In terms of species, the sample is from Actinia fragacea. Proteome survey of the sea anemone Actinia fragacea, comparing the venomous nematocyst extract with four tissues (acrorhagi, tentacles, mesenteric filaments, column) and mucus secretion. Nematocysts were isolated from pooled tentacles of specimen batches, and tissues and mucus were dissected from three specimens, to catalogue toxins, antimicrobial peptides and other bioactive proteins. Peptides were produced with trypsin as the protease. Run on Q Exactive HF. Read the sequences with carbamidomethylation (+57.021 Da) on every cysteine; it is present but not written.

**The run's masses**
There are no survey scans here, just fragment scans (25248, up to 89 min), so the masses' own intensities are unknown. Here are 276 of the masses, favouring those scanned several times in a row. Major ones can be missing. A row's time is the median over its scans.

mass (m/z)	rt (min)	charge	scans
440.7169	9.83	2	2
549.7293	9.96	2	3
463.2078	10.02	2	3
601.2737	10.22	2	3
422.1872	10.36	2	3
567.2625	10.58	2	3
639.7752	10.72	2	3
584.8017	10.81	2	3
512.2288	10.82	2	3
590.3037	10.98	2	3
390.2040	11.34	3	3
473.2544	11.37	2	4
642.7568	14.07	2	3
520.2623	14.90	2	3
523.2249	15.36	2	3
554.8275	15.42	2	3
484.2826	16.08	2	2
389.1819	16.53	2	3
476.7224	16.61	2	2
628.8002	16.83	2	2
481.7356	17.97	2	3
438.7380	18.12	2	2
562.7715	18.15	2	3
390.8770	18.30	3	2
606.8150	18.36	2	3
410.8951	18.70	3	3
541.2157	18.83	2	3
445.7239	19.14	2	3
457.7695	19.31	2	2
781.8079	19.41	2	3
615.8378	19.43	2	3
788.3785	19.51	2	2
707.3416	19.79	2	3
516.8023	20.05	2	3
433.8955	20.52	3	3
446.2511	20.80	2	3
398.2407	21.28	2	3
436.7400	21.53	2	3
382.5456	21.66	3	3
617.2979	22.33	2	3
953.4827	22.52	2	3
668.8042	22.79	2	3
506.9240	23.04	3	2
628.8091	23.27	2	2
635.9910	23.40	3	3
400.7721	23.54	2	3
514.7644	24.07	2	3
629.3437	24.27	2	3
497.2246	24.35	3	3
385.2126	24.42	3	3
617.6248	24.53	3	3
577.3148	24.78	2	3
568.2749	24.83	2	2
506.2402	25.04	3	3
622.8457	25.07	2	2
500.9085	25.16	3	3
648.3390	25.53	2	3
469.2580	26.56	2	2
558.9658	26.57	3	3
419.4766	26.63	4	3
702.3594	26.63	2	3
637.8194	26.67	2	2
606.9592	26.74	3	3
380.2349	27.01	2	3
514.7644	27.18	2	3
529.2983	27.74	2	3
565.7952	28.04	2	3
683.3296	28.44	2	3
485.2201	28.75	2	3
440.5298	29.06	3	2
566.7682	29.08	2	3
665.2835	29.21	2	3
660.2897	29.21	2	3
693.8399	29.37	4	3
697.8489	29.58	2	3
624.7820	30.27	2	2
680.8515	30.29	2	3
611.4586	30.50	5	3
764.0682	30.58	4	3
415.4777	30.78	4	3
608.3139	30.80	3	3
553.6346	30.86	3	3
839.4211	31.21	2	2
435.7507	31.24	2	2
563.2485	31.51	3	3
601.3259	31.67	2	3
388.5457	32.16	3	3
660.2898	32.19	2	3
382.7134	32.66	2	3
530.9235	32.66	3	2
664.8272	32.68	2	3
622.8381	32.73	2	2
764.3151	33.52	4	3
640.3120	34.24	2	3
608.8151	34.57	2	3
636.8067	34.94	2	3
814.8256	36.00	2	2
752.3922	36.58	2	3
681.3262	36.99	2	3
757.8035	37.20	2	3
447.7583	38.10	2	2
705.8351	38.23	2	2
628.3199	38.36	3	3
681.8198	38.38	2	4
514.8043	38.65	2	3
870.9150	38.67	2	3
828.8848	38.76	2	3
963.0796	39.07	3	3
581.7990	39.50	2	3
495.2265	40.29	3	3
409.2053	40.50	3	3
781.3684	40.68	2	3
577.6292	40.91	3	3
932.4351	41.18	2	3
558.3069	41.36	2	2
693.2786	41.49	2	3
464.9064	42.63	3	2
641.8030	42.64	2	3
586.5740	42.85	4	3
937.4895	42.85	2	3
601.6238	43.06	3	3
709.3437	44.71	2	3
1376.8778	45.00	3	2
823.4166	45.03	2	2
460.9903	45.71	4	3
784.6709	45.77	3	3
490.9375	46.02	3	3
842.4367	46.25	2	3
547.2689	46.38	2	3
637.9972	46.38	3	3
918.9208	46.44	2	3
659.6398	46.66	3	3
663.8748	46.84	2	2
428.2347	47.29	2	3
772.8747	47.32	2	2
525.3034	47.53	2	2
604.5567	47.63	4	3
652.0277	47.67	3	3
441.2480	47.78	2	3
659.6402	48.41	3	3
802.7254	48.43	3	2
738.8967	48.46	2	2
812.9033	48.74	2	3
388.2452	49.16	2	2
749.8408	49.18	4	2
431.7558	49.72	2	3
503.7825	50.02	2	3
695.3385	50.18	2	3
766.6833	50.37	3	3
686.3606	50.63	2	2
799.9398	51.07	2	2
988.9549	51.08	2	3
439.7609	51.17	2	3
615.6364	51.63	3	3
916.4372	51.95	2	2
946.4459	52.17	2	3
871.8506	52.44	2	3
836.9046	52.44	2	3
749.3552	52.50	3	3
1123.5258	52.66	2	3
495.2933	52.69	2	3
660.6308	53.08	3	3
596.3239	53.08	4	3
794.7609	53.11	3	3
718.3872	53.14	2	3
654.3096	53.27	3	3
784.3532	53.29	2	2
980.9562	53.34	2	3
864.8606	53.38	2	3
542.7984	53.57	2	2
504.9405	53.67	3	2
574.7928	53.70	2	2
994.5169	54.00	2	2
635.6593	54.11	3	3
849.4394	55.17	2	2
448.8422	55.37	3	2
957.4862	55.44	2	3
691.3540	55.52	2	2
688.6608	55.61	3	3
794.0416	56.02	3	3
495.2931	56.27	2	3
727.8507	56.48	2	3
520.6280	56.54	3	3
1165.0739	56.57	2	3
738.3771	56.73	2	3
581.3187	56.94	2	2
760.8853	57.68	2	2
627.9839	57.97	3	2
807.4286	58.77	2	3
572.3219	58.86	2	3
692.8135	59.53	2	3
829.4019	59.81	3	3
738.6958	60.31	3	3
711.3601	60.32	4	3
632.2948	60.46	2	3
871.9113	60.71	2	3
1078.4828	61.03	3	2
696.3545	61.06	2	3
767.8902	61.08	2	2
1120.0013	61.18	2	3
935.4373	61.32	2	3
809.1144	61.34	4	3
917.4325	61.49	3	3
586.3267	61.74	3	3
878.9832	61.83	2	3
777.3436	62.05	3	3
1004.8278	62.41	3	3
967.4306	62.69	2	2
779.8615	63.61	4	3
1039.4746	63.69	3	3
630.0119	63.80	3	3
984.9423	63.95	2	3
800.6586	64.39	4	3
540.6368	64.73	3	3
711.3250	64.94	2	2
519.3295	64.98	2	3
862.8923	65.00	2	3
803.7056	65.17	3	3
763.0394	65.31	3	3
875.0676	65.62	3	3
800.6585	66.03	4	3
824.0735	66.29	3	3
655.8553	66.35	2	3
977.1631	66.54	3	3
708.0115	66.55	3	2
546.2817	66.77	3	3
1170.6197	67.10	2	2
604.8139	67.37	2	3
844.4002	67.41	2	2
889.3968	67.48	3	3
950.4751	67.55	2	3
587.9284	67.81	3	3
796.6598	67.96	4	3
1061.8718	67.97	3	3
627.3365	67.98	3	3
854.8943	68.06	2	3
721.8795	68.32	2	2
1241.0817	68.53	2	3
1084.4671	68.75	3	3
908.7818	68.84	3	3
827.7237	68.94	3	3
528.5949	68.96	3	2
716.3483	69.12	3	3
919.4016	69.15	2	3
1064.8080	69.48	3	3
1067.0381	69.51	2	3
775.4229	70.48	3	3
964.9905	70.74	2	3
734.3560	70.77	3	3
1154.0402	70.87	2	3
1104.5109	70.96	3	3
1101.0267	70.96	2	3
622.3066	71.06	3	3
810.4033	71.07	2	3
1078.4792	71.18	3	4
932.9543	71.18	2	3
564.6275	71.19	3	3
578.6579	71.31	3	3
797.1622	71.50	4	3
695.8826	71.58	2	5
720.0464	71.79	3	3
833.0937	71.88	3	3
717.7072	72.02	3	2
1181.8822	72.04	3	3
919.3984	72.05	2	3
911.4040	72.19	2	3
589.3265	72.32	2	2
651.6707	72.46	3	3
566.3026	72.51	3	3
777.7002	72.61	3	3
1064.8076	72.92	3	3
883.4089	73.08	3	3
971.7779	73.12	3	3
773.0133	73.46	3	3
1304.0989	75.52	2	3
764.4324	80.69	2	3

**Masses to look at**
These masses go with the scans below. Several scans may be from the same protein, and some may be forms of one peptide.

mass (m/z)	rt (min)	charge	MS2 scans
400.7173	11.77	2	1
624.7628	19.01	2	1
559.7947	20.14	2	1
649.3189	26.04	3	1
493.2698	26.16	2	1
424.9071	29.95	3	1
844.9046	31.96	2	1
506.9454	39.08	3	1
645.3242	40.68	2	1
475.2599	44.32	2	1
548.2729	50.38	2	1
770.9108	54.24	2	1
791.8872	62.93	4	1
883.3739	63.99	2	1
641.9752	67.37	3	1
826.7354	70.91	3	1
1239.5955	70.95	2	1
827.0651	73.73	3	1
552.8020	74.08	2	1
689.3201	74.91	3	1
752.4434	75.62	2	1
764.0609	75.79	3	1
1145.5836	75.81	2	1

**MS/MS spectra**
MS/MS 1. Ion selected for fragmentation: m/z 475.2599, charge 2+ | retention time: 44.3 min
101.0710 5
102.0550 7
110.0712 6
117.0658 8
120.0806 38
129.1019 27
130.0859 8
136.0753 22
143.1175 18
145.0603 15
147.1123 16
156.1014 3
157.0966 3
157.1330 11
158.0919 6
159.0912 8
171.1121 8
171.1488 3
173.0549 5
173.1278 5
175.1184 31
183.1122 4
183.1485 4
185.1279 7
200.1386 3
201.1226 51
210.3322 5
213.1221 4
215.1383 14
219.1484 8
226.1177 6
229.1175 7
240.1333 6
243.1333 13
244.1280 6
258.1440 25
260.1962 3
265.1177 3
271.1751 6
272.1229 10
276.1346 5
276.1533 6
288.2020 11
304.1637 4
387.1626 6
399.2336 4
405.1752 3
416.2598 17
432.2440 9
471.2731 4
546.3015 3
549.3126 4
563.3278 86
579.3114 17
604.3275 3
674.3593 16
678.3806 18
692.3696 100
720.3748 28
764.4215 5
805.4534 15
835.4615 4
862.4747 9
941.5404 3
Sequence: SGLEFQIR 99%
Source protein: Tauropine dehydrogenase-like isoform X2 (LOC116298751, A0A6P8ID20, Actinia tenebrosa)
Assigned peaks: 101.0710 [Imm-Q], 102.0550 [Imm-E], 117.0658 [a2], 120.0806 [Imm-F], 143.1175 [internal-GL-CO], 145.0603 [b2], 158.0919 [y1-NH3], 171.1121 [internal-GL], 175.1184 [y1], 215.1383 [internal-LE-CO], 240.1333 [b3-H2O], 243.1333 [internal-LE], 258.1440 [b3], 271.1751 [y2-NH3], 276.1346 [internal-FQ], 288.2020 [y2], 387.1626 [internal-EFQ-H2O], 399.2336 [y3-NH3], 405.1752 [internal-EFQ], 416.2598 [y3], 546.3015 [y4-NH3], 563.3278 [y4], 674.3593 [y5-H2O], 692.3696 [y5], 805.4534 [y6], 862.4747 [y7]

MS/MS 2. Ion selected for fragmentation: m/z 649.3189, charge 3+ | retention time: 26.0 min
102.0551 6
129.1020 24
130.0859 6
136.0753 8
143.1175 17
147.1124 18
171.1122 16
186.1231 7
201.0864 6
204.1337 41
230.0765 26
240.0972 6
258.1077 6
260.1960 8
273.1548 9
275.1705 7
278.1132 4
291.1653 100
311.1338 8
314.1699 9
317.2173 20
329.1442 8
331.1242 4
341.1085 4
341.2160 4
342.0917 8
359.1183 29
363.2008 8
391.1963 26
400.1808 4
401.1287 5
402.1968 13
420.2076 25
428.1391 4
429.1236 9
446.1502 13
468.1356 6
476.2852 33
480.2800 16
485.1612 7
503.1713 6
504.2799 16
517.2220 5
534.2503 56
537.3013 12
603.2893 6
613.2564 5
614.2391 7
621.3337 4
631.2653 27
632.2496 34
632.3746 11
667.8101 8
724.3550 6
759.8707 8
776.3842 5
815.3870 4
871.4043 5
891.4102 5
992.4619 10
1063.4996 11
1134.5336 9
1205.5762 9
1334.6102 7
Sequence: VAEQALEAAATDNSGNKEK 99%
Source protein: T-complex protein 1 subunit beta (LOC116289398, A0A6P8HHW9, Actinia tenebrosa)
Assigned peaks: 102.0551 [Imm-E], 129.1020 [y1-H2O], 130.0859 [y1-NH3], 143.1175 [a2], 147.1124 [y1], 171.1122 [b2], 603.2893 [y12^2+], 667.8101 [y13^2+], 724.3550 [y14^2+], 759.8707 [y15^2+], 776.3842 [y7], 815.3870 [y16-NH3^2+], 891.4102 [y8], 992.4619 [y9], 1063.4996 [y10], 1134.5336 [y11], 1205.5762 [y12], 1334.6102 [y13]

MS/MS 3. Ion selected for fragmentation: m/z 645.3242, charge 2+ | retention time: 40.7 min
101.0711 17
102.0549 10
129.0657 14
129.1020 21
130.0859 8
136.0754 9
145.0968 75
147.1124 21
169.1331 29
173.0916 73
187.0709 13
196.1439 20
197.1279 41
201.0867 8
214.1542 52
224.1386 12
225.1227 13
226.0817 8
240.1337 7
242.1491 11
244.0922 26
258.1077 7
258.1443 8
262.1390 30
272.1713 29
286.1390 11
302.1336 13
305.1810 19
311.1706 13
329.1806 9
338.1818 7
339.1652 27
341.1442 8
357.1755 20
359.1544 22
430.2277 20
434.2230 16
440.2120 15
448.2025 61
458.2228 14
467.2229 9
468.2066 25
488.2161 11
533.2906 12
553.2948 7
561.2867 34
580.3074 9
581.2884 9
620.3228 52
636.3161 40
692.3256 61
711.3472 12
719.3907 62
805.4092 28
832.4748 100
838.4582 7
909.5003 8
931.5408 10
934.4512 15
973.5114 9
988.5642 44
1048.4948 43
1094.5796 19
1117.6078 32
Sequence: QINEIMIGEDK 99%
Source protein: T-complex protein 1 subunit beta (LOC116289398, A0A6P8HHW9, Actinia tenebrosa)
Assigned peaks: 101.0711 [a1], 102.0549 [Imm-E], 129.1020 [y1-H2O], 130.0859 [y1-NH3], 147.1124 [y1], 214.1542 [a2], 224.1386 [b2-H2O], 225.1227 [b2-NH3], 242.1491 [b2], 262.1390 [y2], 338.1818 [b3-H2O], 339.1652 [b3-NH3], 357.1755 [internal-INE], 448.2025 [y4], 467.2229 [b4-H2O], 468.2066 [b4-NH3], 488.2161 [internal-NEIM], 561.2867 [y5], 580.3074 [b5-H2O], 581.2884 [y10^2+], 636.3161 [p-H2O^2+], 692.3256 [y6], 711.3472 [b6-H2O], 805.4092 [y7], 934.4512 [y8], 1048.4948 [y9]
Probable co-eluting peptide: TAEGVIVSVESAK, 2+, precursor 645.35. Ions: 173.0916 [b2], 302.1336 [b3], 305.1810 [y3], 359.1544 [b4], 434.2230 [y4], 458.2228 [b5], 533.2906 [y5], 620.3228 [y6], 719.3907 [y7], 832.4748 [y8], 931.5408 [y9], 988.5642 [y10], 1117.6078 [y11]

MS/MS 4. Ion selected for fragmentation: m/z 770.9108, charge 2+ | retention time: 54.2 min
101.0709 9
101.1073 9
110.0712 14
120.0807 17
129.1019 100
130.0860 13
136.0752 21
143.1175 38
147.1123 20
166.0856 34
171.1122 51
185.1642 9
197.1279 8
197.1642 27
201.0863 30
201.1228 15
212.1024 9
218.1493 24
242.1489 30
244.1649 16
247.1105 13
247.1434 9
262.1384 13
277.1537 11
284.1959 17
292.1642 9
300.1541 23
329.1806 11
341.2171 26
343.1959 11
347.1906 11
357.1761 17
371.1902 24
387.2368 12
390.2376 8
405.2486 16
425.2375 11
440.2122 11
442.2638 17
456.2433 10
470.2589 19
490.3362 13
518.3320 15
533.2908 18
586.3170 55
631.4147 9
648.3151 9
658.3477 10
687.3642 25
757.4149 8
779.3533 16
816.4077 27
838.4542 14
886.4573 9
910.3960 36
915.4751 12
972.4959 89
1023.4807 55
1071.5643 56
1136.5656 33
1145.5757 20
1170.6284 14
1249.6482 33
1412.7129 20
Sequence: GIAEVVGVETPNIDK 99%
Source protein: Tauropine dehydrogenase-like isoform X2 (LOC116298751, A0A6P8ID20, Actinia tenebrosa)
Assigned peaks: 101.1073 [Imm-K], 129.1019 [y1-H2O], 130.0860 [y1-NH3], 143.1175 [a2], 147.1123 [y1], 171.1122 [b2], 242.1489 [b3], 262.1384 [y2], 300.1541 [internal-AEV], 343.1959 [a4], 371.1902 [b4], 440.2122 [internal-PNID], 442.2638 [a5], 470.2589 [b5], 586.3170 [y5], 687.3642 [y6], 816.4077 [y7], 915.4751 [y8], 972.4959 [y9], 1071.5643 [y10], 1170.6284 [y11]

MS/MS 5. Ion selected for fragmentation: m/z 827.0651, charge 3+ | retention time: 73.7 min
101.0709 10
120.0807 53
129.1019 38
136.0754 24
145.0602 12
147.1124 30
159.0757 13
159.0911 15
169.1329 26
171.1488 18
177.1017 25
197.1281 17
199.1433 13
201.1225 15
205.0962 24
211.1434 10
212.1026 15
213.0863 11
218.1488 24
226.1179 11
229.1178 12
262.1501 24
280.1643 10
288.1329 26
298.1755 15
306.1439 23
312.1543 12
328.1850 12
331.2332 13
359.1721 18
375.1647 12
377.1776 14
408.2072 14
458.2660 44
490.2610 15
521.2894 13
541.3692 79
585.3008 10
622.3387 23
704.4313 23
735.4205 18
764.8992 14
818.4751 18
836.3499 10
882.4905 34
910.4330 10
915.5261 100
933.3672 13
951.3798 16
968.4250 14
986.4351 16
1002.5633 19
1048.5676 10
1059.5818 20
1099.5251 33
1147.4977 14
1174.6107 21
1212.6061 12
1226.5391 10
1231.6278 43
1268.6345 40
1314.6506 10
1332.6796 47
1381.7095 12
Sequence: GFTASEGWDPVTGN(deam)GSPNYPLLAK 99%
Source protein: Tripeptidyl-peptidase 1 (LOC116287345, A0A6P8HB33, Actinia tenebrosa)
Assigned peaks: 120.0807 [Imm-F], 129.1019 [y1-H2O], 136.0754 [Imm-Y], 145.0602 [internal-GS], 147.1124 [y1], 159.0757 [internal-AS], 159.0911 [Imm-W], 169.1329 [internal-PV-CO], 177.1017 [a2], 197.1281 [internal-PV], 201.1225 [y2-NH3], 205.0962 [b2], 211.1434 [internal-PL], 212.1026 [internal-PN], 213.0863 [internal-DP], 218.1488 [y2], 280.1643 [internal-PVT-H2O], 288.1329 [b3-H2O], 298.1755 [internal-PVT], 306.1439 [b3], 312.1543 [internal-DPV], 331.2332 [y3], 359.1721 [b4-H2O], 375.1647 [internal-PNY], 377.1776 [b4], 458.2660 [y8^2+], 521.2894 [y10-H2O^2+], 541.3692 [y5], 585.3008 [internal-PNYPL], 704.4313 [y6], 764.8992 [y15^2+], 818.4751 [y7], 836.3499 [b8], 915.5261 [y8], 933.3672 [b9-H2O], 951.3798 [b9], 1002.5633 [y9], 1059.5818 [y10], 1147.4977 [b11], 1174.6107 [y11], 1231.6278 [y12], 1332.6796 [y13]

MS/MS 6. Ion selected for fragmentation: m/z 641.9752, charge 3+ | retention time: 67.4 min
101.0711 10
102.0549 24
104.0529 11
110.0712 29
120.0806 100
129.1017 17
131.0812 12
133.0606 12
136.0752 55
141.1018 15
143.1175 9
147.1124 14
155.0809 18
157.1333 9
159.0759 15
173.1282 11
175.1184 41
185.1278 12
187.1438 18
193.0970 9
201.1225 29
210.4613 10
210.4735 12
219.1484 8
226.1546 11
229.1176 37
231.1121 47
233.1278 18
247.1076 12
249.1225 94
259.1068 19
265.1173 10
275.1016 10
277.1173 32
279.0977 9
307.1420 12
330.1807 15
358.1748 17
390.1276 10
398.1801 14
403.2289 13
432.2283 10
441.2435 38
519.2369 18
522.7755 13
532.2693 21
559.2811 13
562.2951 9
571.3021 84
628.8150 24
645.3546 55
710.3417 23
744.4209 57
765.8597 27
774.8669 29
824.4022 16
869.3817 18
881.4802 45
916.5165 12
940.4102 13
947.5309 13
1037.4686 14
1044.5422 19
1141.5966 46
Sequence: EFVEYDPYHVLEIDR 99%
Source protein: Translocation protein SEC63 homolog (LOC116287682, A0A6P8HC20, Actinia tenebrosa)
Assigned peaks: 102.0549 [a1], 110.0712 [Imm-H], 120.0806 [Imm-F], 136.0752 [Imm-Y], 175.1184 [y1], 201.1225 [internal-VE-CO], 229.1176 [internal-VE], 249.1225 [a2], 259.1068 [b2-H2O], 277.1173 [b2], 279.0977 [internal-YD], 358.1748 [b3-H2O], 398.1801 [internal-PYH], 403.2289 [y3], 441.2435 [y7^2+], 522.7755 [y8^2+], 532.2693 [y4], 562.2951 [y9-H2O^2+], 571.3021 [y9^2+], 628.8150 [y10^2+], 645.3546 [y5], 710.3417 [y11^2+], 744.4209 [y6], 765.8597 [y12-H2O^2+], 774.8669 [y12^2+], 824.4022 [y13^2+], 881.4802 [y7], 1044.5422 [y8], 1141.5966 [y9]

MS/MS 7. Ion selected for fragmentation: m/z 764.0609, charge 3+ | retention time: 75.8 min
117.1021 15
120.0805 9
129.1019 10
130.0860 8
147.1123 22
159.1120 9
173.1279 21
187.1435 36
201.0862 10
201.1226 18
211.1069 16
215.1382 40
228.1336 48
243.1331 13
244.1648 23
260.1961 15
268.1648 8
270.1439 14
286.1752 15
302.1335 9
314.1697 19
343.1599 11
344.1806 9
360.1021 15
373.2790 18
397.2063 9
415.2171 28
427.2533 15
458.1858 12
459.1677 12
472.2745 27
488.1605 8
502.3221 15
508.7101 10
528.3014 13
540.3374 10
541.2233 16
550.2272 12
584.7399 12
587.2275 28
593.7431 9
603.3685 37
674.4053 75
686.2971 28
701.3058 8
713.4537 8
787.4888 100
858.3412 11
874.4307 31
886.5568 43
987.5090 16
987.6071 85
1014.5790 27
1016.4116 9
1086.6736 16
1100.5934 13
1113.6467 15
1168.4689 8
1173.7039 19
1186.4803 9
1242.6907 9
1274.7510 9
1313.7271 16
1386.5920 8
Sequence: VQDDEVGDGTTSVTVLATELLK 99%
Source protein: T-complex protein 1 subunit beta (LOC116289398, A0A6P8HHW9, Actinia tenebrosa)
Assigned peaks: 129.1019 [y1-H2O], 130.0860 [y1-NH3], 147.1123 [y1], 173.1279 [internal-VT-CO], 187.1435 [y3^2+], 201.1226 [internal-VT], 211.1069 [b2-NH3], 215.1382 [internal-EL-CO], 228.1336 [b2], 243.1331 [internal-EL], 260.1961 [y2], 268.1648 [internal-LAT-H2O], 286.1752 [internal-LAT], 302.1335 [internal-ATE], 343.1599 [b3], 344.1806 [internal-TEL], 360.1021 [internal-DDE], 373.2790 [y3], 415.2171 [internal-LATE], 458.1858 [b4], 459.1677 [internal-DDEV], 488.1605 [internal-QDDE], 502.3221 [y4], 587.2275 [b5], 603.3685 [y5], 674.4053 [y6], 686.2971 [b6], 787.4888 [y7], 858.3412 [b8], 886.5568 [y8], 987.6071 [y9], 1016.4116 [b10], 1086.6736 [y10], 1173.7039 [y11], 1186.4803 [b12-H2O], 1274.7510 [y12], 1386.5920 [b14-H2O]

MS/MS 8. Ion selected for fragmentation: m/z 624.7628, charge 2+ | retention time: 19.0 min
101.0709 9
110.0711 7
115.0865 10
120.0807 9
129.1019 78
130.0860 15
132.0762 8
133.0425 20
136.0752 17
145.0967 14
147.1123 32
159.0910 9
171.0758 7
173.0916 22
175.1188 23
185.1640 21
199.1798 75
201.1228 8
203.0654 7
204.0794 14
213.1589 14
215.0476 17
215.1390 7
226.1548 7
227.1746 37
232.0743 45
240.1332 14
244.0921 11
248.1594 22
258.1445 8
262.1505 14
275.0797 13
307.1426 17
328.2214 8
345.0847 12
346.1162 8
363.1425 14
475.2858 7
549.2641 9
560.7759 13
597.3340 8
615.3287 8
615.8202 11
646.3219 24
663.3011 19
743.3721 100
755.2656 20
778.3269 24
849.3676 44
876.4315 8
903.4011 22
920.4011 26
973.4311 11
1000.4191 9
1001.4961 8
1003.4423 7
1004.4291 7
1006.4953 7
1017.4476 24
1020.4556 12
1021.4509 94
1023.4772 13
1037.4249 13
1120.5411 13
Sequence: ACNCPPCLEK 99%
Source protein: Translocation protein SEC63 homolog (LOC116287682, A0A6P8HC20, Actinia tenebrosa)
Assigned peaks: 129.1019 [y1-H2O], 130.0860 [y1-NH3], 133.0425 [Imm-C(cam)], 147.1123 [y1], 204.0794 [a2], 232.0743 [b2], 258.1445 [y2-H2O], 346.1162 [b3], 549.2641 [y4], 646.3219 [y5], 743.3721 [y6], 903.4011 [y7], 1000.4191 [y8-NH3], 1017.4476 [y8]

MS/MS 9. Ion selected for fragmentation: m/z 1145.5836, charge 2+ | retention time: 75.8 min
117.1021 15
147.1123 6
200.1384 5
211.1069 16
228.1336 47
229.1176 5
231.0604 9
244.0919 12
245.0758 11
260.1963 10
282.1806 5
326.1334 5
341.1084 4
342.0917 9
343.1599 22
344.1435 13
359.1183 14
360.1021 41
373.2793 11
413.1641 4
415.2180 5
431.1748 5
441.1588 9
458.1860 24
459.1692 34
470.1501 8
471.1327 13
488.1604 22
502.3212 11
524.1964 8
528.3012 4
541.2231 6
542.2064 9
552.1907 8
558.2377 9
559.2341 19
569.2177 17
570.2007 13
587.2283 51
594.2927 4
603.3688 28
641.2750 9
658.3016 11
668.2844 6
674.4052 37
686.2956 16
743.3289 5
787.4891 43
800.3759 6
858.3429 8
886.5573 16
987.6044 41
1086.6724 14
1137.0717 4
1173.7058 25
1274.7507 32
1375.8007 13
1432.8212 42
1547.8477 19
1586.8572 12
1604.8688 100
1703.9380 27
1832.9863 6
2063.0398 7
Same neutral mass as scan 7, at another charge and at about the same time. The peaks in common include scan 7's y5, y6, y7, y8, y9, y10, y11 and y12.
Sequence: VQDDEVGDGTTSVTVLATELLK 99%
Source protein: T-complex protein 1 subunit beta (LOC116289398, A0A6P8HHW9, Actinia tenebrosa)
Assigned peaks: 147.1123 [y1], 200.1384 [a2], 211.1069 [b2-NH3], 228.1336 [b2], 229.1176 [internal-EV], 231.0604 [internal-DD], 244.0919 [internal-QD], 245.0758 [internal-DE], 260.1963 [y2], 326.1334 [b3-NH3], 342.0917 [internal-DDE-H2O], 343.1599 [b3], 344.1435 [internal-DEV], 359.1183 [internal-QDD], 360.1021 [internal-DDE], 373.2793 [y3], 415.2180 [internal-LATE], 441.1588 [b4-NH3], 458.1860 [b4], 459.1692 [internal-DDEV], 488.1604 [internal-QDDE], 502.3212 [y4], 559.2341 [a5], 569.2177 [b5-H2O], 570.2007 [b5-NH3], 587.2283 [b5], 603.3688 [y5], 658.3016 [a6], 668.2844 [b6-H2O], 674.4052 [y6], 686.2956 [b6], 787.4891 [y7], 858.3429 [b8], 886.5573 [y8], 987.6044 [y9], 1086.6724 [y10], 1137.0717 [p-NH3^2+], 1173.7058 [y11], 1274.7507 [y12], 1375.8007 [y13], 1432.8212 [y14], 1547.8477 [y15], 1586.8572 [y16-H2O], 1604.8688 [y16], 1703.9380 [y17], 1832.9863 [y18], 2063.0398 [y20]

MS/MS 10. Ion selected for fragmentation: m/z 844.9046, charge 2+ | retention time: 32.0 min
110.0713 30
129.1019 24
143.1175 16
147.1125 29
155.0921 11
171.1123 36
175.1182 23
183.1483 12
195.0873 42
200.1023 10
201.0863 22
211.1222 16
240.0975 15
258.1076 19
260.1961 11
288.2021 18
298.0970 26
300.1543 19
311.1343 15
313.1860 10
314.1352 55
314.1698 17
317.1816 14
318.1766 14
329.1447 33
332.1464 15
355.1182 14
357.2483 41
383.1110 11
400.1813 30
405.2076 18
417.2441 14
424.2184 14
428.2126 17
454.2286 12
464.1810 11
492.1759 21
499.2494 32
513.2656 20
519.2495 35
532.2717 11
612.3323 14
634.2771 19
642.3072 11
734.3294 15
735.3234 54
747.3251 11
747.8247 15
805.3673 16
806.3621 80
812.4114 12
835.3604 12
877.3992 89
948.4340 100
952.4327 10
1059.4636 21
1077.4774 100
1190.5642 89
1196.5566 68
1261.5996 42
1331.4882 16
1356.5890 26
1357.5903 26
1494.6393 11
Against scan 2, this peptide measures about 257.14 Da lighter. Shared peaks include that scan's b2 and y1. Shifted by that mass: scan 2's y7 to 519.2495 (y5 here), y8 to 634.2771 (y6 here), y9 to 735.3234 (y7 here), y10 to 806.3621 (y8 here), y11 to 877.3992 (y9 here).
Sequence: VAEQALEAAATDNSGNK 99%
Source protein: T-complex protein 1 subunit beta (LOC116289398, A0A6P8HHW9, Actinia tenebrosa)
Assigned peaks: 129.1019 [y1-H2O], 143.1175 [a2], 147.1125 [y1], 171.1123 [b2], 200.1023 [internal-QA], 201.0863 [internal-AE], 240.0975 [internal-EQ-H2O], 258.1076 [internal-EQ], 300.1543 [b3], 311.1343 [internal-AEQ-H2O], 313.1860 [internal-QAL], 314.1698 [internal-ALE], 318.1766 [y3], 329.1447 [internal-AEQ], 400.1813 [internal-AEQA], 405.2076 [y4], 428.2126 [b4], 499.2494 [b5], 519.2495 [y5], 612.3323 [b6], 634.2771 [y6], 735.3234 [y7], 806.3621 [y8], 812.4114 [b8], 877.3992 [y9], 948.4340 [y10], 1059.4636 [y11-H2O], 1077.4774 [y11], 1190.5642 [y12], 1261.5996 [y13]
Probable co-eluting peptide: HGHCPFFACGCPLK, 2+, precursor 844.37. Ions: 195.0873 [b2], 260.1961 [y2], 332.1464 [b3], 357.2483 [y3], 492.1759 [b4], 734.3294 [y6], 805.3673 [y7], 952.4327 [y8], 1196.5566 [y10], 1331.4882 [b11], 1356.5890 [y11]

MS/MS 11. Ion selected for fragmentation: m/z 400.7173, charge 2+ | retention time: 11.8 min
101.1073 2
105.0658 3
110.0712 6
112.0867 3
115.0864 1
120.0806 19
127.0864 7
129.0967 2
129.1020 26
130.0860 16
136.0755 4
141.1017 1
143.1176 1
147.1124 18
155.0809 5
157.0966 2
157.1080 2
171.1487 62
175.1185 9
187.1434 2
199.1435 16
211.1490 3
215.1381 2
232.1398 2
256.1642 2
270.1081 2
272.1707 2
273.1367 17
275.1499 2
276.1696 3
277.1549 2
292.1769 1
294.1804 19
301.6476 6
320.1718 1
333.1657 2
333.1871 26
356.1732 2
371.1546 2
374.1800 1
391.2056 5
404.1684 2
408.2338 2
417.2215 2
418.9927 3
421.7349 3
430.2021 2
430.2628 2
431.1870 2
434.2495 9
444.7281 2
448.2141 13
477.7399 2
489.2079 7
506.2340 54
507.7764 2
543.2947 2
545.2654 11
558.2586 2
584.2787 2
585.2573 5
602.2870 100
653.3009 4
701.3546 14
Sequence: VVGPDTGR 99%
Source protein: Tripeptidyl-peptidase 1 (LOC116287345, A0A6P8HB33, Actinia tenebrosa)
Assigned peaks: 112.0867 [Imm-R-NH3], 127.0864 [internal-GP-CO], 129.1020 [internal-VG-CO], 155.0809 [internal-GP], 157.0966 [internal-VG], 157.1080 [y1-H2O], 171.1487 [a2], 175.1185 [y1], 199.1435 [b2], 232.1398 [y2], 256.1642 [b3], 270.1081 [internal-GPD], 273.1367 [y5^2+], 301.6476 [y6^2+], 333.1871 [y3], 371.1546 [internal-GPDT], 430.2021 [y4-H2O], 431.1870 [y4-NH3], 448.2141 [y4], 545.2654 [y5], 584.2787 [y6-H2O], 585.2573 [y6-NH3], 602.2870 [y6], 701.3546 [y7]

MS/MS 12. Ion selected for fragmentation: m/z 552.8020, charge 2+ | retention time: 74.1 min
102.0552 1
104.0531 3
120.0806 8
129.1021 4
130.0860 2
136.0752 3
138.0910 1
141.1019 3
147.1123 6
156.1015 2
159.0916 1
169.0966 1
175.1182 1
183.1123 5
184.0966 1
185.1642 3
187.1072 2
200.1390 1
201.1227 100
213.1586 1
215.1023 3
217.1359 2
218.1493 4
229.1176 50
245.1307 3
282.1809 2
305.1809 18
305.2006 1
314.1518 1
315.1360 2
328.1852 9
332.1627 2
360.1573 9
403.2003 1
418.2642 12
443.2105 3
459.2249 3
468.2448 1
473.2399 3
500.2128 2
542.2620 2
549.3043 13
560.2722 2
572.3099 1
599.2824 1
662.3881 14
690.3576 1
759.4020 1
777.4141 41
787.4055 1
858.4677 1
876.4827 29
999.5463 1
Sequence: DLVDIMLSAK 99%
Source protein: Cytochrome P450 3A29-like (LOC116297188, A0A6P8I119, Actinia tenebrosa)
Assigned peaks: 104.0531 [Imm-M], 129.1021 [y1-H2O], 130.0860 [y1-NH3], 147.1123 [y1], 185.1642 [internal-LV-CO], 187.1072 [internal-VD-CO], 200.1390 [y2-H2O], 201.1227 [a2], 213.1586 [internal-LV], 215.1023 [internal-VD], 217.1359 [internal-IM-CO], 218.1493 [y2], 229.1176 [b2], 245.1307 [internal-IM], 305.1809 [y3], 314.1518 [internal-MLS-H2O], 328.1852 [b3], 332.1627 [internal-MLS], 360.1573 [internal-DIM], 403.2003 [internal-MLSA], 418.2642 [y4], 443.2105 [b4], 459.2249 [internal-VDIM], 473.2399 [internal-DIML], 549.3043 [y5], 662.3881 [y6], 759.4020 [y7-H2O], 777.4141 [y7], 858.4677 [y8-H2O], 876.4827 [y8]

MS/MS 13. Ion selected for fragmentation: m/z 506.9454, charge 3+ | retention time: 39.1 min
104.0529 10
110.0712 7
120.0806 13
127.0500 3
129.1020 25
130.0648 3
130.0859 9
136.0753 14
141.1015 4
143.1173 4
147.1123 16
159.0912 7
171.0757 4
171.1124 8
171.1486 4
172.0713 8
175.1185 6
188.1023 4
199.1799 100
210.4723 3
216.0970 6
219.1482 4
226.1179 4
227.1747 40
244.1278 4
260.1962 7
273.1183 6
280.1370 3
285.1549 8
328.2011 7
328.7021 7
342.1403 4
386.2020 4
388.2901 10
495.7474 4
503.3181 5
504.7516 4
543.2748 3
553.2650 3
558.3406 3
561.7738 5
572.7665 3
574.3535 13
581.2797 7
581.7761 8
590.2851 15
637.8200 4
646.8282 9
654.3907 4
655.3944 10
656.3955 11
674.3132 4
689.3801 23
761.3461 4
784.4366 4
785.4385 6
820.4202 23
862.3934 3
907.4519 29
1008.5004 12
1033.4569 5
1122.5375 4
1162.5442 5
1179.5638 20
Sequence: ILIGNTSMDADKIK 99%
Source protein: T-complex protein 1 subunit beta (LOC116289398, A0A6P8HHW9, Actinia tenebrosa)
Assigned peaks: 104.0529 [Imm-M], 129.1020 [y1-H2O], 130.0859 [y1-NH3], 143.1173 [internal-IG-CO], 147.1123 [y1], 171.1124 [internal-IG], 172.0713 [internal-GN], 188.1023 [internal-NT-CO], 199.1799 [a2], 216.0970 [internal-NT], 227.1747 [b2], 244.1278 [internal-DK], 260.1962 [y2], 273.1183 [internal-GNT], 285.1549 [internal-IGN], 386.2020 [internal-IGNT], 388.2901 [y3], 495.7474 [y9-H2O^2+], 503.3181 [y4], 504.7516 [y9^2+], 553.2650 [y10-NH3^2+], 561.7738 [y10^2+], 574.3535 [y5], 581.2797 [y11-H2O^2+], 581.7761 [y11-NH3^2+], 590.2851 [y11^2+], 637.8200 [y12-H2O^2+], 646.8282 [y12^2+], 689.3801 [y6], 820.4202 [y7], 907.4519 [y8], 1008.5004 [y9], 1122.5375 [y10], 1162.5442 [y11-NH3], 1179.5638 [y11]

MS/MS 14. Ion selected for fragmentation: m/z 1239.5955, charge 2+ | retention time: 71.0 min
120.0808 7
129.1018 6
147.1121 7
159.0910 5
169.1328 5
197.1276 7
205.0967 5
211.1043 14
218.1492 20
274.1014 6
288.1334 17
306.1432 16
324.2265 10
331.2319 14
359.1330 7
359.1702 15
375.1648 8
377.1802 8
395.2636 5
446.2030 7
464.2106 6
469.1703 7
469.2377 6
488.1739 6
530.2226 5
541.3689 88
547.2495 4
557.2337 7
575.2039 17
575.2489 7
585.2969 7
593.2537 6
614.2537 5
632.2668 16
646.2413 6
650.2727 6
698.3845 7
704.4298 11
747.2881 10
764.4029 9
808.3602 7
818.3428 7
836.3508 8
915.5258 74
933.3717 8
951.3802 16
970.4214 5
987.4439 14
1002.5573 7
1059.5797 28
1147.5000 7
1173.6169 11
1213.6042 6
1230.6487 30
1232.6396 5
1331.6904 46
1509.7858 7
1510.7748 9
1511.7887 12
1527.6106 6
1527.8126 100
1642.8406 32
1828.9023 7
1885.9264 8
Against scan 5, the neutral mass is about 1.00 Da lighter. The peaks in common include that scan's y1, y2, y3, y5, y6, y8, y9 and y10. Moved by the same mass, divided by the ion's charge: scan 5's y11 to 1173.6169, y12 to 1230.6487, y13 to 1331.6904, y15^2+ to 764.4029.
Sequence: GFTASEGWDPVTGNGSPNYPLLAK 99%
Source protein: Tripeptidyl-peptidase 1 (LOC116287345, A0A6P8HB33, Actinia tenebrosa)
Assigned peaks: 120.0808 [Imm-F], 129.1018 [y1-H2O], 147.1121 [y1], 159.0910 [Imm-W], 169.1328 [internal-PV-CO], 197.1276 [internal-PV], 205.0967 [b2], 218.1492 [y2], 274.1014 [internal-SEG], 288.1334 [b3-H2O], 306.1432 [b3], 324.2265 [internal-PLL], 331.2319 [y3], 359.1330 [internal-GWD], 359.1702 [b4-H2O], 375.1648 [internal-PNY], 377.1802 [b4], 395.2636 [internal-PLLA], 446.2030 [b5-H2O], 464.2106 [b5], 469.2377 [internal-PVTGN], 488.1739 [internal-EGWD], 541.3689 [y5], 575.2489 [b6-H2O], 585.2969 [internal-PNYPL], 593.2537 [b6], 632.2668 [b7-H2O], 650.2727 [b7], 698.3845 [internal-PNYPLL], 704.4298 [y6], 764.4029 [y15^2+], 808.3602 [a8], 818.3428 [b8-H2O], 836.3508 [b8], 915.5258 [y8], 933.3717 [b9-H2O], 951.3802 [b9], 1002.5573 [y9], 1059.5797 [y10], 1147.5000 [b11], 1173.6169 [y11], 1213.6042 [y12-NH3], 1230.6487 [y12], 1331.6904 [y13], 1509.7858 [y15-H2O], 1510.7748 [y15-NH3], 1511.7887 [y15-NH3 isotope], 1527.8126 [y15], 1642.8406 [y16], 1828.9023 [y17], 1885.9264 [y18]

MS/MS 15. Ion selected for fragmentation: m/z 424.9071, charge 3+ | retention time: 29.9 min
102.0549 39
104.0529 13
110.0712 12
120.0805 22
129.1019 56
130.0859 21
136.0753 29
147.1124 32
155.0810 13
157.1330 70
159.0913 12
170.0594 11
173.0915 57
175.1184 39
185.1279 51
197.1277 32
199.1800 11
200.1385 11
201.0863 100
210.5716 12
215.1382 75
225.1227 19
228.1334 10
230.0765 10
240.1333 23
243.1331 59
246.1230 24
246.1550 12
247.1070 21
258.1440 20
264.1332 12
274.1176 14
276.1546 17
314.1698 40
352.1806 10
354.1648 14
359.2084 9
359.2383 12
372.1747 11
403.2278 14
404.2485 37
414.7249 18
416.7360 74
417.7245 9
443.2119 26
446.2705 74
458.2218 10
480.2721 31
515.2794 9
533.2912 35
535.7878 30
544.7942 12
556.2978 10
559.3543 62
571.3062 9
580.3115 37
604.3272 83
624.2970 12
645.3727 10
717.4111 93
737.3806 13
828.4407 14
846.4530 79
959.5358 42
Sequence: IAELELAEKEK 99%
Source protein: T-complex protein 1 subunit beta (LOC116289398, A0A6P8HHW9, Actinia tenebrosa)
Assigned peaks: 102.0549 [Imm-E], 129.1019 [y1-H2O], 130.0859 [y1-NH3], 147.1124 [y1], 157.1330 [a2], 173.0915 [internal-AE-CO], 185.1279 [b2], 201.0863 [internal-AE], 215.1382 [internal-EL-CO], 225.1227 [internal-EL-H2O], 243.1331 [internal-EL], 258.1440 [y2-H2O], 276.1546 [y2], 314.1698 [b3], 354.1648 [internal-ELE-H2O], 359.2084 [y6^2+], 372.1747 [internal-ELE], 404.2485 [y3], 414.7249 [y7-H2O^2+], 443.2119 [internal-AELE], 458.2218 [internal-AEKE], 480.2721 [y8^2+], 515.2794 [y4-H2O], 533.2912 [y4], 535.7878 [y9-H2O^2+], 544.7942 [y9^2+], 556.2978 [b5], 571.3062 [y10-H2O^2+], 580.3115 [y10^2+], 604.3272 [y5], 717.4111 [y6], 828.4407 [y7-H2O], 846.4530 [y7], 959.5358 [y8]

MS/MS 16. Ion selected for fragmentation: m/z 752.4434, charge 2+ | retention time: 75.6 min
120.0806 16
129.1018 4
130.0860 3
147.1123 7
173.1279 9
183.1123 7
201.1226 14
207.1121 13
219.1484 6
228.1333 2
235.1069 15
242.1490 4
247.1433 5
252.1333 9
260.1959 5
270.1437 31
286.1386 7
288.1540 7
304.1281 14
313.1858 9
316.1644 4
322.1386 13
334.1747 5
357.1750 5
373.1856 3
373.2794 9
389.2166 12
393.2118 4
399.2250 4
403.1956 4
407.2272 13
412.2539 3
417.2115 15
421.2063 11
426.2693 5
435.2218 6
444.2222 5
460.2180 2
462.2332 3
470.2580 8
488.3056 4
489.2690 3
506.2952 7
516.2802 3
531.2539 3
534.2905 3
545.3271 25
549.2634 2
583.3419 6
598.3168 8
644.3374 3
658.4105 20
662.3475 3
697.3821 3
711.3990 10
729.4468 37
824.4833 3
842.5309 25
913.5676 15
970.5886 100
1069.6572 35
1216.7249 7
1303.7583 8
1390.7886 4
Sequence: LSSFVGAIAIGDLIK 99%
Source protein: T-complex protein 1 subunit beta (LOC116289398, A0A6P8HHW9, Actinia tenebrosa)
Assigned peaks: 120.0806 [Imm-F], 129.1018 [y1-H2O], 130.0860 [y1-NH3], 147.1123 [y1], 173.1279 [a2], 183.1123 [b2-H2O], 201.1226 [b2], 207.1121 [internal-SF-CO], 219.1484 [internal-FV-CO], 228.1333 [internal-VGA], 235.1069 [internal-SF], 242.1490 [internal-GAI], 247.1433 [internal-FV], 260.1959 [y2], 270.1437 [b3-H2O], 286.1386 [internal-IGD], 288.1540 [b3], 304.1281 [internal-SSF-H2O], 313.1858 [internal-GAIA], 316.1644 [internal-SFV-H2O], 322.1386 [internal-SSF], 334.1747 [internal-SFV], 357.1750 [internal-AIGD], 373.2794 [y3], 399.2250 [internal-IGDL], 407.2272 [a4], 417.2115 [b4-H2O], 421.2063 [internal-SSFV], 435.2218 [b4], 488.3056 [y4], 506.2952 [a5], 516.2802 [b5-H2O], 534.2905 [b5], 545.3271 [y5], 644.3374 [b7-H2O], 658.4105 [y6], 662.3475 [b7], 729.4468 [y7], 842.5309 [y8], 913.5676 [y9], 970.5886 [y10], 1069.6572 [y11], 1216.7249 [y12], 1303.7583 [y13], 1390.7886 [y14]

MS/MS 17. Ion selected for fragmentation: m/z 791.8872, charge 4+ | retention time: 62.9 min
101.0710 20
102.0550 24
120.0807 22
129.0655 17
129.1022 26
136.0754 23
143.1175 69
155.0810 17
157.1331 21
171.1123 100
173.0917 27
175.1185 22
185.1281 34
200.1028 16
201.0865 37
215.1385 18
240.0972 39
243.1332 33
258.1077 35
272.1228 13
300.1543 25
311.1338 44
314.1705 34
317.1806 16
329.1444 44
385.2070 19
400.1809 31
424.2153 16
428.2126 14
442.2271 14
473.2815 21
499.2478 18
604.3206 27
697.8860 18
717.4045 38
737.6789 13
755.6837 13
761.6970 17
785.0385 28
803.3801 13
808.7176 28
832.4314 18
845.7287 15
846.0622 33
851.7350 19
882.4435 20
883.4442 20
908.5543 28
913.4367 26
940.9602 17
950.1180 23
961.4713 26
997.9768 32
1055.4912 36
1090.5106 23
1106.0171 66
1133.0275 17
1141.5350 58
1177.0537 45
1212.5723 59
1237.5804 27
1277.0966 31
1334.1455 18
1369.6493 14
Relative to scan 2, this peptide measures about 1218.58 Da heavier. The peaks in common include that scan's b2. Shifted by that mass, divided by the ion's charge: scan 2's y12^2+ to 1212.5723 (y22^2+ here), y13^2+ to 1277.0966 (y23^2+ here).
Sequence: VAEQALEAAATDNSGNKEKFEEDLMNIAR 99%
Source protein: T-complex protein 1 subunit beta (LOC116289398, A0A6P8HHW9, Actinia tenebrosa)
Assigned peaks: 101.0710 [Imm-Q], 102.0550 [Imm-E], 120.0807 [Imm-F], 143.1175 [a2], 155.0810 [internal-AT-H2O], 157.1331 [internal-AL-CO], 171.1123 [b2], 173.0917 [internal-AT], 175.1185 [y1], 185.1281 [internal-AL], 200.1028 [internal-QA], 201.0865 [internal-AE], 215.1385 [internal-LE-CO], 240.0972 [internal-EQ-H2O], 243.1332 [internal-LE], 258.1077 [internal-EQ], 272.1228 [internal-EAA], 300.1543 [b3], 311.1338 [internal-AEQ-H2O], 314.1705 [internal-ALE], 329.1444 [internal-AEQ], 385.2070 [internal-ALEA], 400.1809 [internal-AEQA], 428.2126 [b4], 442.2271 [internal-EQAL], 473.2815 [y4], 499.2478 [b5], 604.3206 [y5], 717.4045 [y6], 737.6789 [y19^3+], 785.0385 [y21^3+], 808.7176 [y22^3+], 832.4314 [y7], 851.7350 [y23^3+], 883.4442 [b9], 940.9602 [y16^2+], 961.4713 [y8], 997.9768 [y17^2+], 1055.4912 [y18^2+], 1090.5106 [y9], 1106.0171 [y19^2+], 1133.0275 [y20-NH3^2+], 1141.5350 [y20^2+], 1177.0537 [y21^2+], 1212.5723 [y22^2+], 1237.5804 [y10], 1277.0966 [y23^2+]

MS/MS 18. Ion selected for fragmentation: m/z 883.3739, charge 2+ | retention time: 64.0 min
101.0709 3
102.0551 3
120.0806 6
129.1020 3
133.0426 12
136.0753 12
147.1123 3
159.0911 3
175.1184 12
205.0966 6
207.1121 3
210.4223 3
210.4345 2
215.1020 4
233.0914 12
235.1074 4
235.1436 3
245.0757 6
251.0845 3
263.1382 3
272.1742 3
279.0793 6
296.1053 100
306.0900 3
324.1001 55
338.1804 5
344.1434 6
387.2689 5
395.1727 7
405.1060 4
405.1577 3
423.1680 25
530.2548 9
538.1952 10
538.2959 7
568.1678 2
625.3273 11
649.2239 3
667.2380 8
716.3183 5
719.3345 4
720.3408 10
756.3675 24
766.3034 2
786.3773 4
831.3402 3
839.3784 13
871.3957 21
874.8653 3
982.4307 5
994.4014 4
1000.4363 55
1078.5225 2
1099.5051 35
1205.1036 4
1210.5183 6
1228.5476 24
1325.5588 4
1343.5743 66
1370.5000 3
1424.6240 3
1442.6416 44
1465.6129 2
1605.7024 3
Sequence: CYVDEVEDMSSLYR 99%
Source protein: Tauropine dehydrogenase-like isoform X2 (LOC116298751, A0A6P8ID20, Actinia tenebrosa)
Assigned peaks: 102.0551 [Imm-E], 133.0426 [a1], 136.0753 [Imm-Y], 175.1184 [y1], 215.1020 [internal-VD], 235.1436 [internal-YV-CO], 245.0757 [internal-DE], 263.1382 [internal-YV], 296.1053 [a2], 306.0900 [b2-H2O], 324.1001 [b2], 338.1804 [y2], 344.1434 [internal-VDE], 395.1727 [a3], 405.1577 [b3-H2O], 423.1680 [b3], 538.1952 [b4], 538.2959 [y4], 625.3273 [y5], 649.2239 [b5-H2O], 667.2380 [b5], 756.3675 [y6], 766.3034 [b6], 871.3957 [y7], 874.8653 [p-NH3^2+], 982.4307 [y8-H2O], 1000.4363 [y8], 1099.5051 [y9], 1228.5476 [y10], 1325.5588 [y11-H2O], 1343.5743 [y11], 1424.6240 [y12-H2O], 1442.6416 [y12], 1605.7024 [y13]
Probable co-eluting peptide: CTSLEEDAEQLCSEYDGEPEER, 3+, precursor 882.68. Ions: 530.2548 [y4], 716.3183 [y6], 831.3402 [y7], 994.4014 [y8]

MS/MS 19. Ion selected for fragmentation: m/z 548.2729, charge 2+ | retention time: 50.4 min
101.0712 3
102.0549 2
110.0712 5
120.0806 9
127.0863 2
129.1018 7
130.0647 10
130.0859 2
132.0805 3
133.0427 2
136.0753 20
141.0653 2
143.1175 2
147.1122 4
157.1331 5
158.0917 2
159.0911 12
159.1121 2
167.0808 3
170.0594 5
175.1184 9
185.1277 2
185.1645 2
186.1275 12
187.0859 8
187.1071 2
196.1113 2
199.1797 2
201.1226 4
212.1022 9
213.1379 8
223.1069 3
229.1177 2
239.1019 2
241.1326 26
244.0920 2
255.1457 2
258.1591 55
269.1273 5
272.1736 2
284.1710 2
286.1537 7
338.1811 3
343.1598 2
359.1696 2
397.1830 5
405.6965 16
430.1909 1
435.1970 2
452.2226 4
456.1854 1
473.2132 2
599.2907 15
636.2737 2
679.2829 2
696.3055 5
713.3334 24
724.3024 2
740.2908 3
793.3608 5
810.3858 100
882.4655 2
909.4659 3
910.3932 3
Sequence: WVPNFNYR 99%
Source protein: Tauropine dehydrogenase-like isoform X2 (LOC116298751, A0A6P8ID20, Actinia tenebrosa)
Assigned peaks: 120.0806 [Imm-F], 136.0753 [Imm-Y], 158.0917 [y1-NH3], 159.0911 [Imm-W], 175.1184 [y1], 212.1022 [internal-PN], 258.1591 [a2], 286.1537 [b2], 338.1811 [y2], 359.1696 [internal-PNF], 397.1830 [y6-NH3^2+], 405.6965 [y6^2+], 435.1970 [y3-NH3], 452.2226 [y3], 473.2132 [internal-PNFN], 599.2907 [y4], 636.2737 [internal-PNFNY], 696.3055 [y5-NH3], 713.3334 [y5], 793.3608 [y6-NH3], 810.3858 [y6]

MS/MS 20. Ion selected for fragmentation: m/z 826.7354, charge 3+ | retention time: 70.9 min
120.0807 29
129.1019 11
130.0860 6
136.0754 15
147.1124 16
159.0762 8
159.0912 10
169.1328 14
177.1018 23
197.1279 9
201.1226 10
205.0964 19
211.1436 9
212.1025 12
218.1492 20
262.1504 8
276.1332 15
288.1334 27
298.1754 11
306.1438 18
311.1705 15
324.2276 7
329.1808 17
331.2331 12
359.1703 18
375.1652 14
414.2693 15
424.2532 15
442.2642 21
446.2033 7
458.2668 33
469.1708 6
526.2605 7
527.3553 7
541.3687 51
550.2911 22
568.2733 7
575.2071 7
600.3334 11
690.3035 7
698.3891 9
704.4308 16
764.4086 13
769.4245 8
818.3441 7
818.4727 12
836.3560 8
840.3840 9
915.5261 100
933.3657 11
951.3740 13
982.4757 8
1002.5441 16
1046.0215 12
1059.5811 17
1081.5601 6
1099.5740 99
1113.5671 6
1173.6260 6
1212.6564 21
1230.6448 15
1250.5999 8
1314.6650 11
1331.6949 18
The same neutral mass as scan 14, at another charge and at about the same time. Shared peaks include scan 14's y5, y6, y8, y10, y11, y12, y13 and y15^2+.
Sequence: GFTASEGWDPVTGNGSPNYPLLAK 99%
Source protein: Tripeptidyl-peptidase 1 (LOC116287345, A0A6P8HB33, Actinia tenebrosa)
Assigned peaks: 120.0807 [Imm-F], 129.1019 [y1-H2O], 130.0860 [y1-NH3], 136.0754 [Imm-Y], 147.1124 [y1], 159.0762 [internal-AS], 159.0912 [Imm-W], 169.1328 [internal-PV-CO], 177.1018 [a2], 197.1279 [internal-PV], 201.1226 [y2-NH3], 205.0964 [b2], 211.1436 [internal-PL], 212.1025 [internal-PN], 218.1492 [y2], 288.1334 [b3-H2O], 298.1754 [internal-PVT], 306.1438 [b3], 324.2276 [internal-PLL], 331.2331 [y3], 359.1703 [b4-H2O], 375.1652 [internal-PNY], 446.2033 [b5-H2O], 458.2668 [y8^2+], 526.2605 [internal-PVTGNG], 541.3687 [y5], 698.3891 [internal-PNYPLL], 704.4308 [y6], 764.4086 [y15^2+], 818.3441 [b8-H2O], 818.4727 [y7], 836.3560 [b8], 915.5261 [y8], 933.3657 [b9-H2O], 951.3740 [b9], 1059.5811 [y10], 1173.6260 [y11], 1230.6448 [y12], 1314.6650 [y13-NH3], 1331.6949 [y13]

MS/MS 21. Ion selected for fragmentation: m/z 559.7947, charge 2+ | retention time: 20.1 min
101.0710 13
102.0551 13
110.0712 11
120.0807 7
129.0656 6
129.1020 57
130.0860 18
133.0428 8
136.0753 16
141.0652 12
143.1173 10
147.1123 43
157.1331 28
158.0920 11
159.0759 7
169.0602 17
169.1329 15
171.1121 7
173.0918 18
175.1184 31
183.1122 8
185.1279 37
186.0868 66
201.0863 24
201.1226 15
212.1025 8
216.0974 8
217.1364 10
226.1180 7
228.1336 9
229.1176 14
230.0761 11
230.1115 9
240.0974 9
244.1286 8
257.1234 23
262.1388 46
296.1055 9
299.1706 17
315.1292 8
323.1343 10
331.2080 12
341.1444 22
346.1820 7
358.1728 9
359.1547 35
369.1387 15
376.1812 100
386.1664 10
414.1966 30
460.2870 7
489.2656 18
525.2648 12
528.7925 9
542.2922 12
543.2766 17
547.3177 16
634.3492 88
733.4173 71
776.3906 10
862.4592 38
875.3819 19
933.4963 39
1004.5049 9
Sequence: ANAEVSSTLAR 99%
Source protein: Uncharacterized protein LOC116288826 (LOC116288826, A0A6P8H7R8, Actinia tenebrosa)
Assigned peaks: 102.0551 [Imm-E], 158.0920 [a2], 169.0602 [b2-NH3], 175.1184 [y1], 186.0868 [b2], 240.0974 [b3-NH3], 257.1234 [b3], 315.1292 [internal-NAE], 358.1728 [a4], 369.1387 [b4-NH3], 386.1664 [b4], 414.1966 [internal-NAEV], 460.2870 [y4], 547.3177 [y5], 634.3492 [y6], 733.4173 [y7], 862.4592 [y8], 933.4963 [y9]

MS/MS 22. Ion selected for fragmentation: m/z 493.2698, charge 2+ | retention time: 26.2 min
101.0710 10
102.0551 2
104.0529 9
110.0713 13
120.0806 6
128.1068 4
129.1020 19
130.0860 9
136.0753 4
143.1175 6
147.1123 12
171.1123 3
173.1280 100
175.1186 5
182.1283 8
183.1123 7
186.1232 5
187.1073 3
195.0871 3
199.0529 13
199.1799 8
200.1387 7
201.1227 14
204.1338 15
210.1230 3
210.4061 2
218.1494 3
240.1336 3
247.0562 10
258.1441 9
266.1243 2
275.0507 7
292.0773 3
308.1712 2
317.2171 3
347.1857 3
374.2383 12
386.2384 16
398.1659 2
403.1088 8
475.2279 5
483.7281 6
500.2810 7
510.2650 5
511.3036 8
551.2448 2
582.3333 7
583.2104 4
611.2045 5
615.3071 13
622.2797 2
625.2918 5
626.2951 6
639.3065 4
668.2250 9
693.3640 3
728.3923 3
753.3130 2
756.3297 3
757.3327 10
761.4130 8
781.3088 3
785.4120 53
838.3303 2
Sequence: SIGIDNPAAK 99%
Source protein: T-complex protein 1 subunit beta (LOC116289398, A0A6P8HHW9, Actinia tenebrosa)
Assigned peaks: 129.1020 [y1-H2O], 130.0860 [y1-NH3], 143.1175 [internal-IG-CO], 147.1123 [y1], 171.1123 [internal-IG], 173.1280 [a2], 183.1123 [b2-H2O], 200.1387 [y2-H2O], 201.1227 [b2], 218.1494 [y2], 240.1336 [b3-H2O], 258.1441 [b3], 386.2384 [y4], 398.1659 [internal-DNPA], 500.2810 [y5], 615.3071 [y6], 728.3923 [y7], 785.4120 [y8]

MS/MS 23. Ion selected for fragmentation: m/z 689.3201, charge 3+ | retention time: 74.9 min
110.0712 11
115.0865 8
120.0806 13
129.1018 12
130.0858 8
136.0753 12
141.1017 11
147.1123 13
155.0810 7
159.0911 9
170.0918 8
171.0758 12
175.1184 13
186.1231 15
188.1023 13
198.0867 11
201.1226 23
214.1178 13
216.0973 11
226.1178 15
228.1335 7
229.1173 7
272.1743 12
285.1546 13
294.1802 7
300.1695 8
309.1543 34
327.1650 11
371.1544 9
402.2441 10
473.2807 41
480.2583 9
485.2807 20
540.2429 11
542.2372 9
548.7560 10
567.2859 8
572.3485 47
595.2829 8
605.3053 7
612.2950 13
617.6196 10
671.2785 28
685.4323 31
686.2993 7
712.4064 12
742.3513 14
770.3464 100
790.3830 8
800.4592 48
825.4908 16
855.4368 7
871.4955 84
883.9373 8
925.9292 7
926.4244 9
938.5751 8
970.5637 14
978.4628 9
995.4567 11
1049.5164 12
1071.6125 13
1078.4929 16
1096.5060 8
Sequence: QSPGTDMSNVGHLFDWFK 90%
Source protein: Tauropine dehydrogenase-like isoform X2 (LOC116298751, A0A6P8ID20, Actinia tenebrosa)
Assigned peaks: 110.0712 [Imm-H], 120.0806 [Imm-F], 129.1018 [y1-H2O], 130.0858 [y1-NH3], 147.1123 [y1], 159.0911 [Imm-W], 188.1023 [a2], 198.0867 [b2-H2O], 216.0973 [b2], 285.1546 [a3], 294.1802 [y2], 480.2583 [y3], 595.2829 [y4], 617.6196 [y16^3+], 742.3513 [y5], 855.4368 [y6], 925.9292 [y16^2+], 926.4244 [y16^2+ isotope], 1049.5164 [y8]
Probable co-eluting peptide: NVAYLPGGQNLLLNLPVNR, 3+, precursor 689.06. Ions: 175.1184 [y1], 214.1178 [b2], 485.2807 [y4], 712.4064 [y6], 825.4908 [y7], 938.5751 [y8]

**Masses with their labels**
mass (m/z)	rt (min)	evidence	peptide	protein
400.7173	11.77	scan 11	VVGPDTGR	Tripeptidyl-peptidase 1 (A0A6P8HB33)
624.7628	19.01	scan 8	ACNCPPCLEK	Translocation protein SEC63 homolog (A0A6P8HC20)
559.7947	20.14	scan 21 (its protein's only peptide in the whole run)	ANAEVSSTLAR	Uncharacterized protein LOC116288826 (A0A6P8H7R8) (rests on one peptide)
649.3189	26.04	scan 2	VAEQALEAAATDNSGNKEK	T-complex protein 1 subunit beta (A0A6P8HHW9)
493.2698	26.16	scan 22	SIGIDNPAAK	T-complex protein 1 subunit beta (A0A6P8HHW9)
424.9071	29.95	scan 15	IAELELAEKEK	T-complex protein 1 subunit beta (A0A6P8HHW9)
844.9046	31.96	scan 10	VAEQALEAAATDNSGNK	T-complex protein 1 subunit beta (A0A6P8HHW9)
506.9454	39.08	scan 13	ILIGNTSMDADKIK	T-complex protein 1 subunit beta (A0A6P8HHW9)
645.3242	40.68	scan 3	QINEIMIGEDK	T-complex protein 1 subunit beta (A0A6P8HHW9)
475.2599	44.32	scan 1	SGLEFQIR	Tauropine dehydrogenase-like isoform X2 (A0A6P8ID20)
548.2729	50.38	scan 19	WVPNFNYR	Tauropine dehydrogenase-like isoform X2 (A0A6P8ID20)
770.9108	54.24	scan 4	GIAEVVGVETPNIDK	Tauropine dehydrogenase-like isoform X2 (A0A6P8ID20)
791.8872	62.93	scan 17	VAEQALEAAATDNSGNKEKFEEDLMNIAR	T-complex protein 1 subunit beta (A0A6P8HHW9)
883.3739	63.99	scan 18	CYVDEVEDMSSLYR	Tauropine dehydrogenase-like isoform X2 (A0A6P8ID20)
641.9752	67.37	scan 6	EFVEYDPYHVLEIDR	Translocation protein SEC63 homolog (A0A6P8HC20)
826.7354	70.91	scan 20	GFTASEGWDPVTGNGSPNYPLLAK	Tripeptidyl-peptidase 1 (A0A6P8HB33)
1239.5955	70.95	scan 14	GFTASEGWDPVTGNGSPNYPLLAK	Tripeptidyl-peptidase 1 (A0A6P8HB33)
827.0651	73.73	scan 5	GFTASEGWDPVTGN(deam)GSPNYPLLAK	Tripeptidyl-peptidase 1 (A0A6P8HB33)
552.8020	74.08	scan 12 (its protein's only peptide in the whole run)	DLVDIMLSAK	Cytochrome P450 3A29-like (A0A6P8I119) (rests on one peptide)
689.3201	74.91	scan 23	QSPGTDMSNVGHLFDWFK	Tauropine dehydrogenase-like isoform X2 (A0A6P8ID20)
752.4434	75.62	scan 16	LSSFVGAIAIGDLIK	T-complex protein 1 subunit beta (A0A6P8HHW9)
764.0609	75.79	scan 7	VQDDEVGDGTTSVTVLATELLK	T-complex protein 1 subunit beta (A0A6P8HHW9)
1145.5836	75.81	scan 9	VQDDEVGDGTTSVTVLATELLK	T-complex protein 1 subunit beta (A0A6P8HHW9)

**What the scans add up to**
- Scans 1, 4, 18, 19 and 23: 5 peptides of Tauropine dehydrogenase-like isoform X2 (LOC116298751, A0A6P8ID20, Actinia tenebrosa). These scans cover residues 123-130, 268-285, 287-300, 323-330 and 345-359 of its 403 residues.
- Scans 2, 3, 7, 9, 10, 13, 15, 16, 17 and 22: 9 peptides of T-complex protein 1 subunit beta (LOC116289398, A0A6P8HHW9, Actinia tenebrosa). These scans cover residues 24-38, 71-80, 88-109, 134-162, 235-248, 262-272 and 346-356 of its 534 residues.
- Scans 5, 11, 14 and 20: 2 peptides of Tripeptidyl-peptidase 1 (LOC116287345, A0A6P8HB33, Actinia tenebrosa). These scans cover residues 275-282 and 542-565 of its 569 residues.
- Scans 6 and 8: 2 peptides of Translocation protein SEC63 homolog (LOC116287682, A0A6P8HC20, Actinia tenebrosa). These scans cover residues 50-59 and 101-115 of its 760 residues.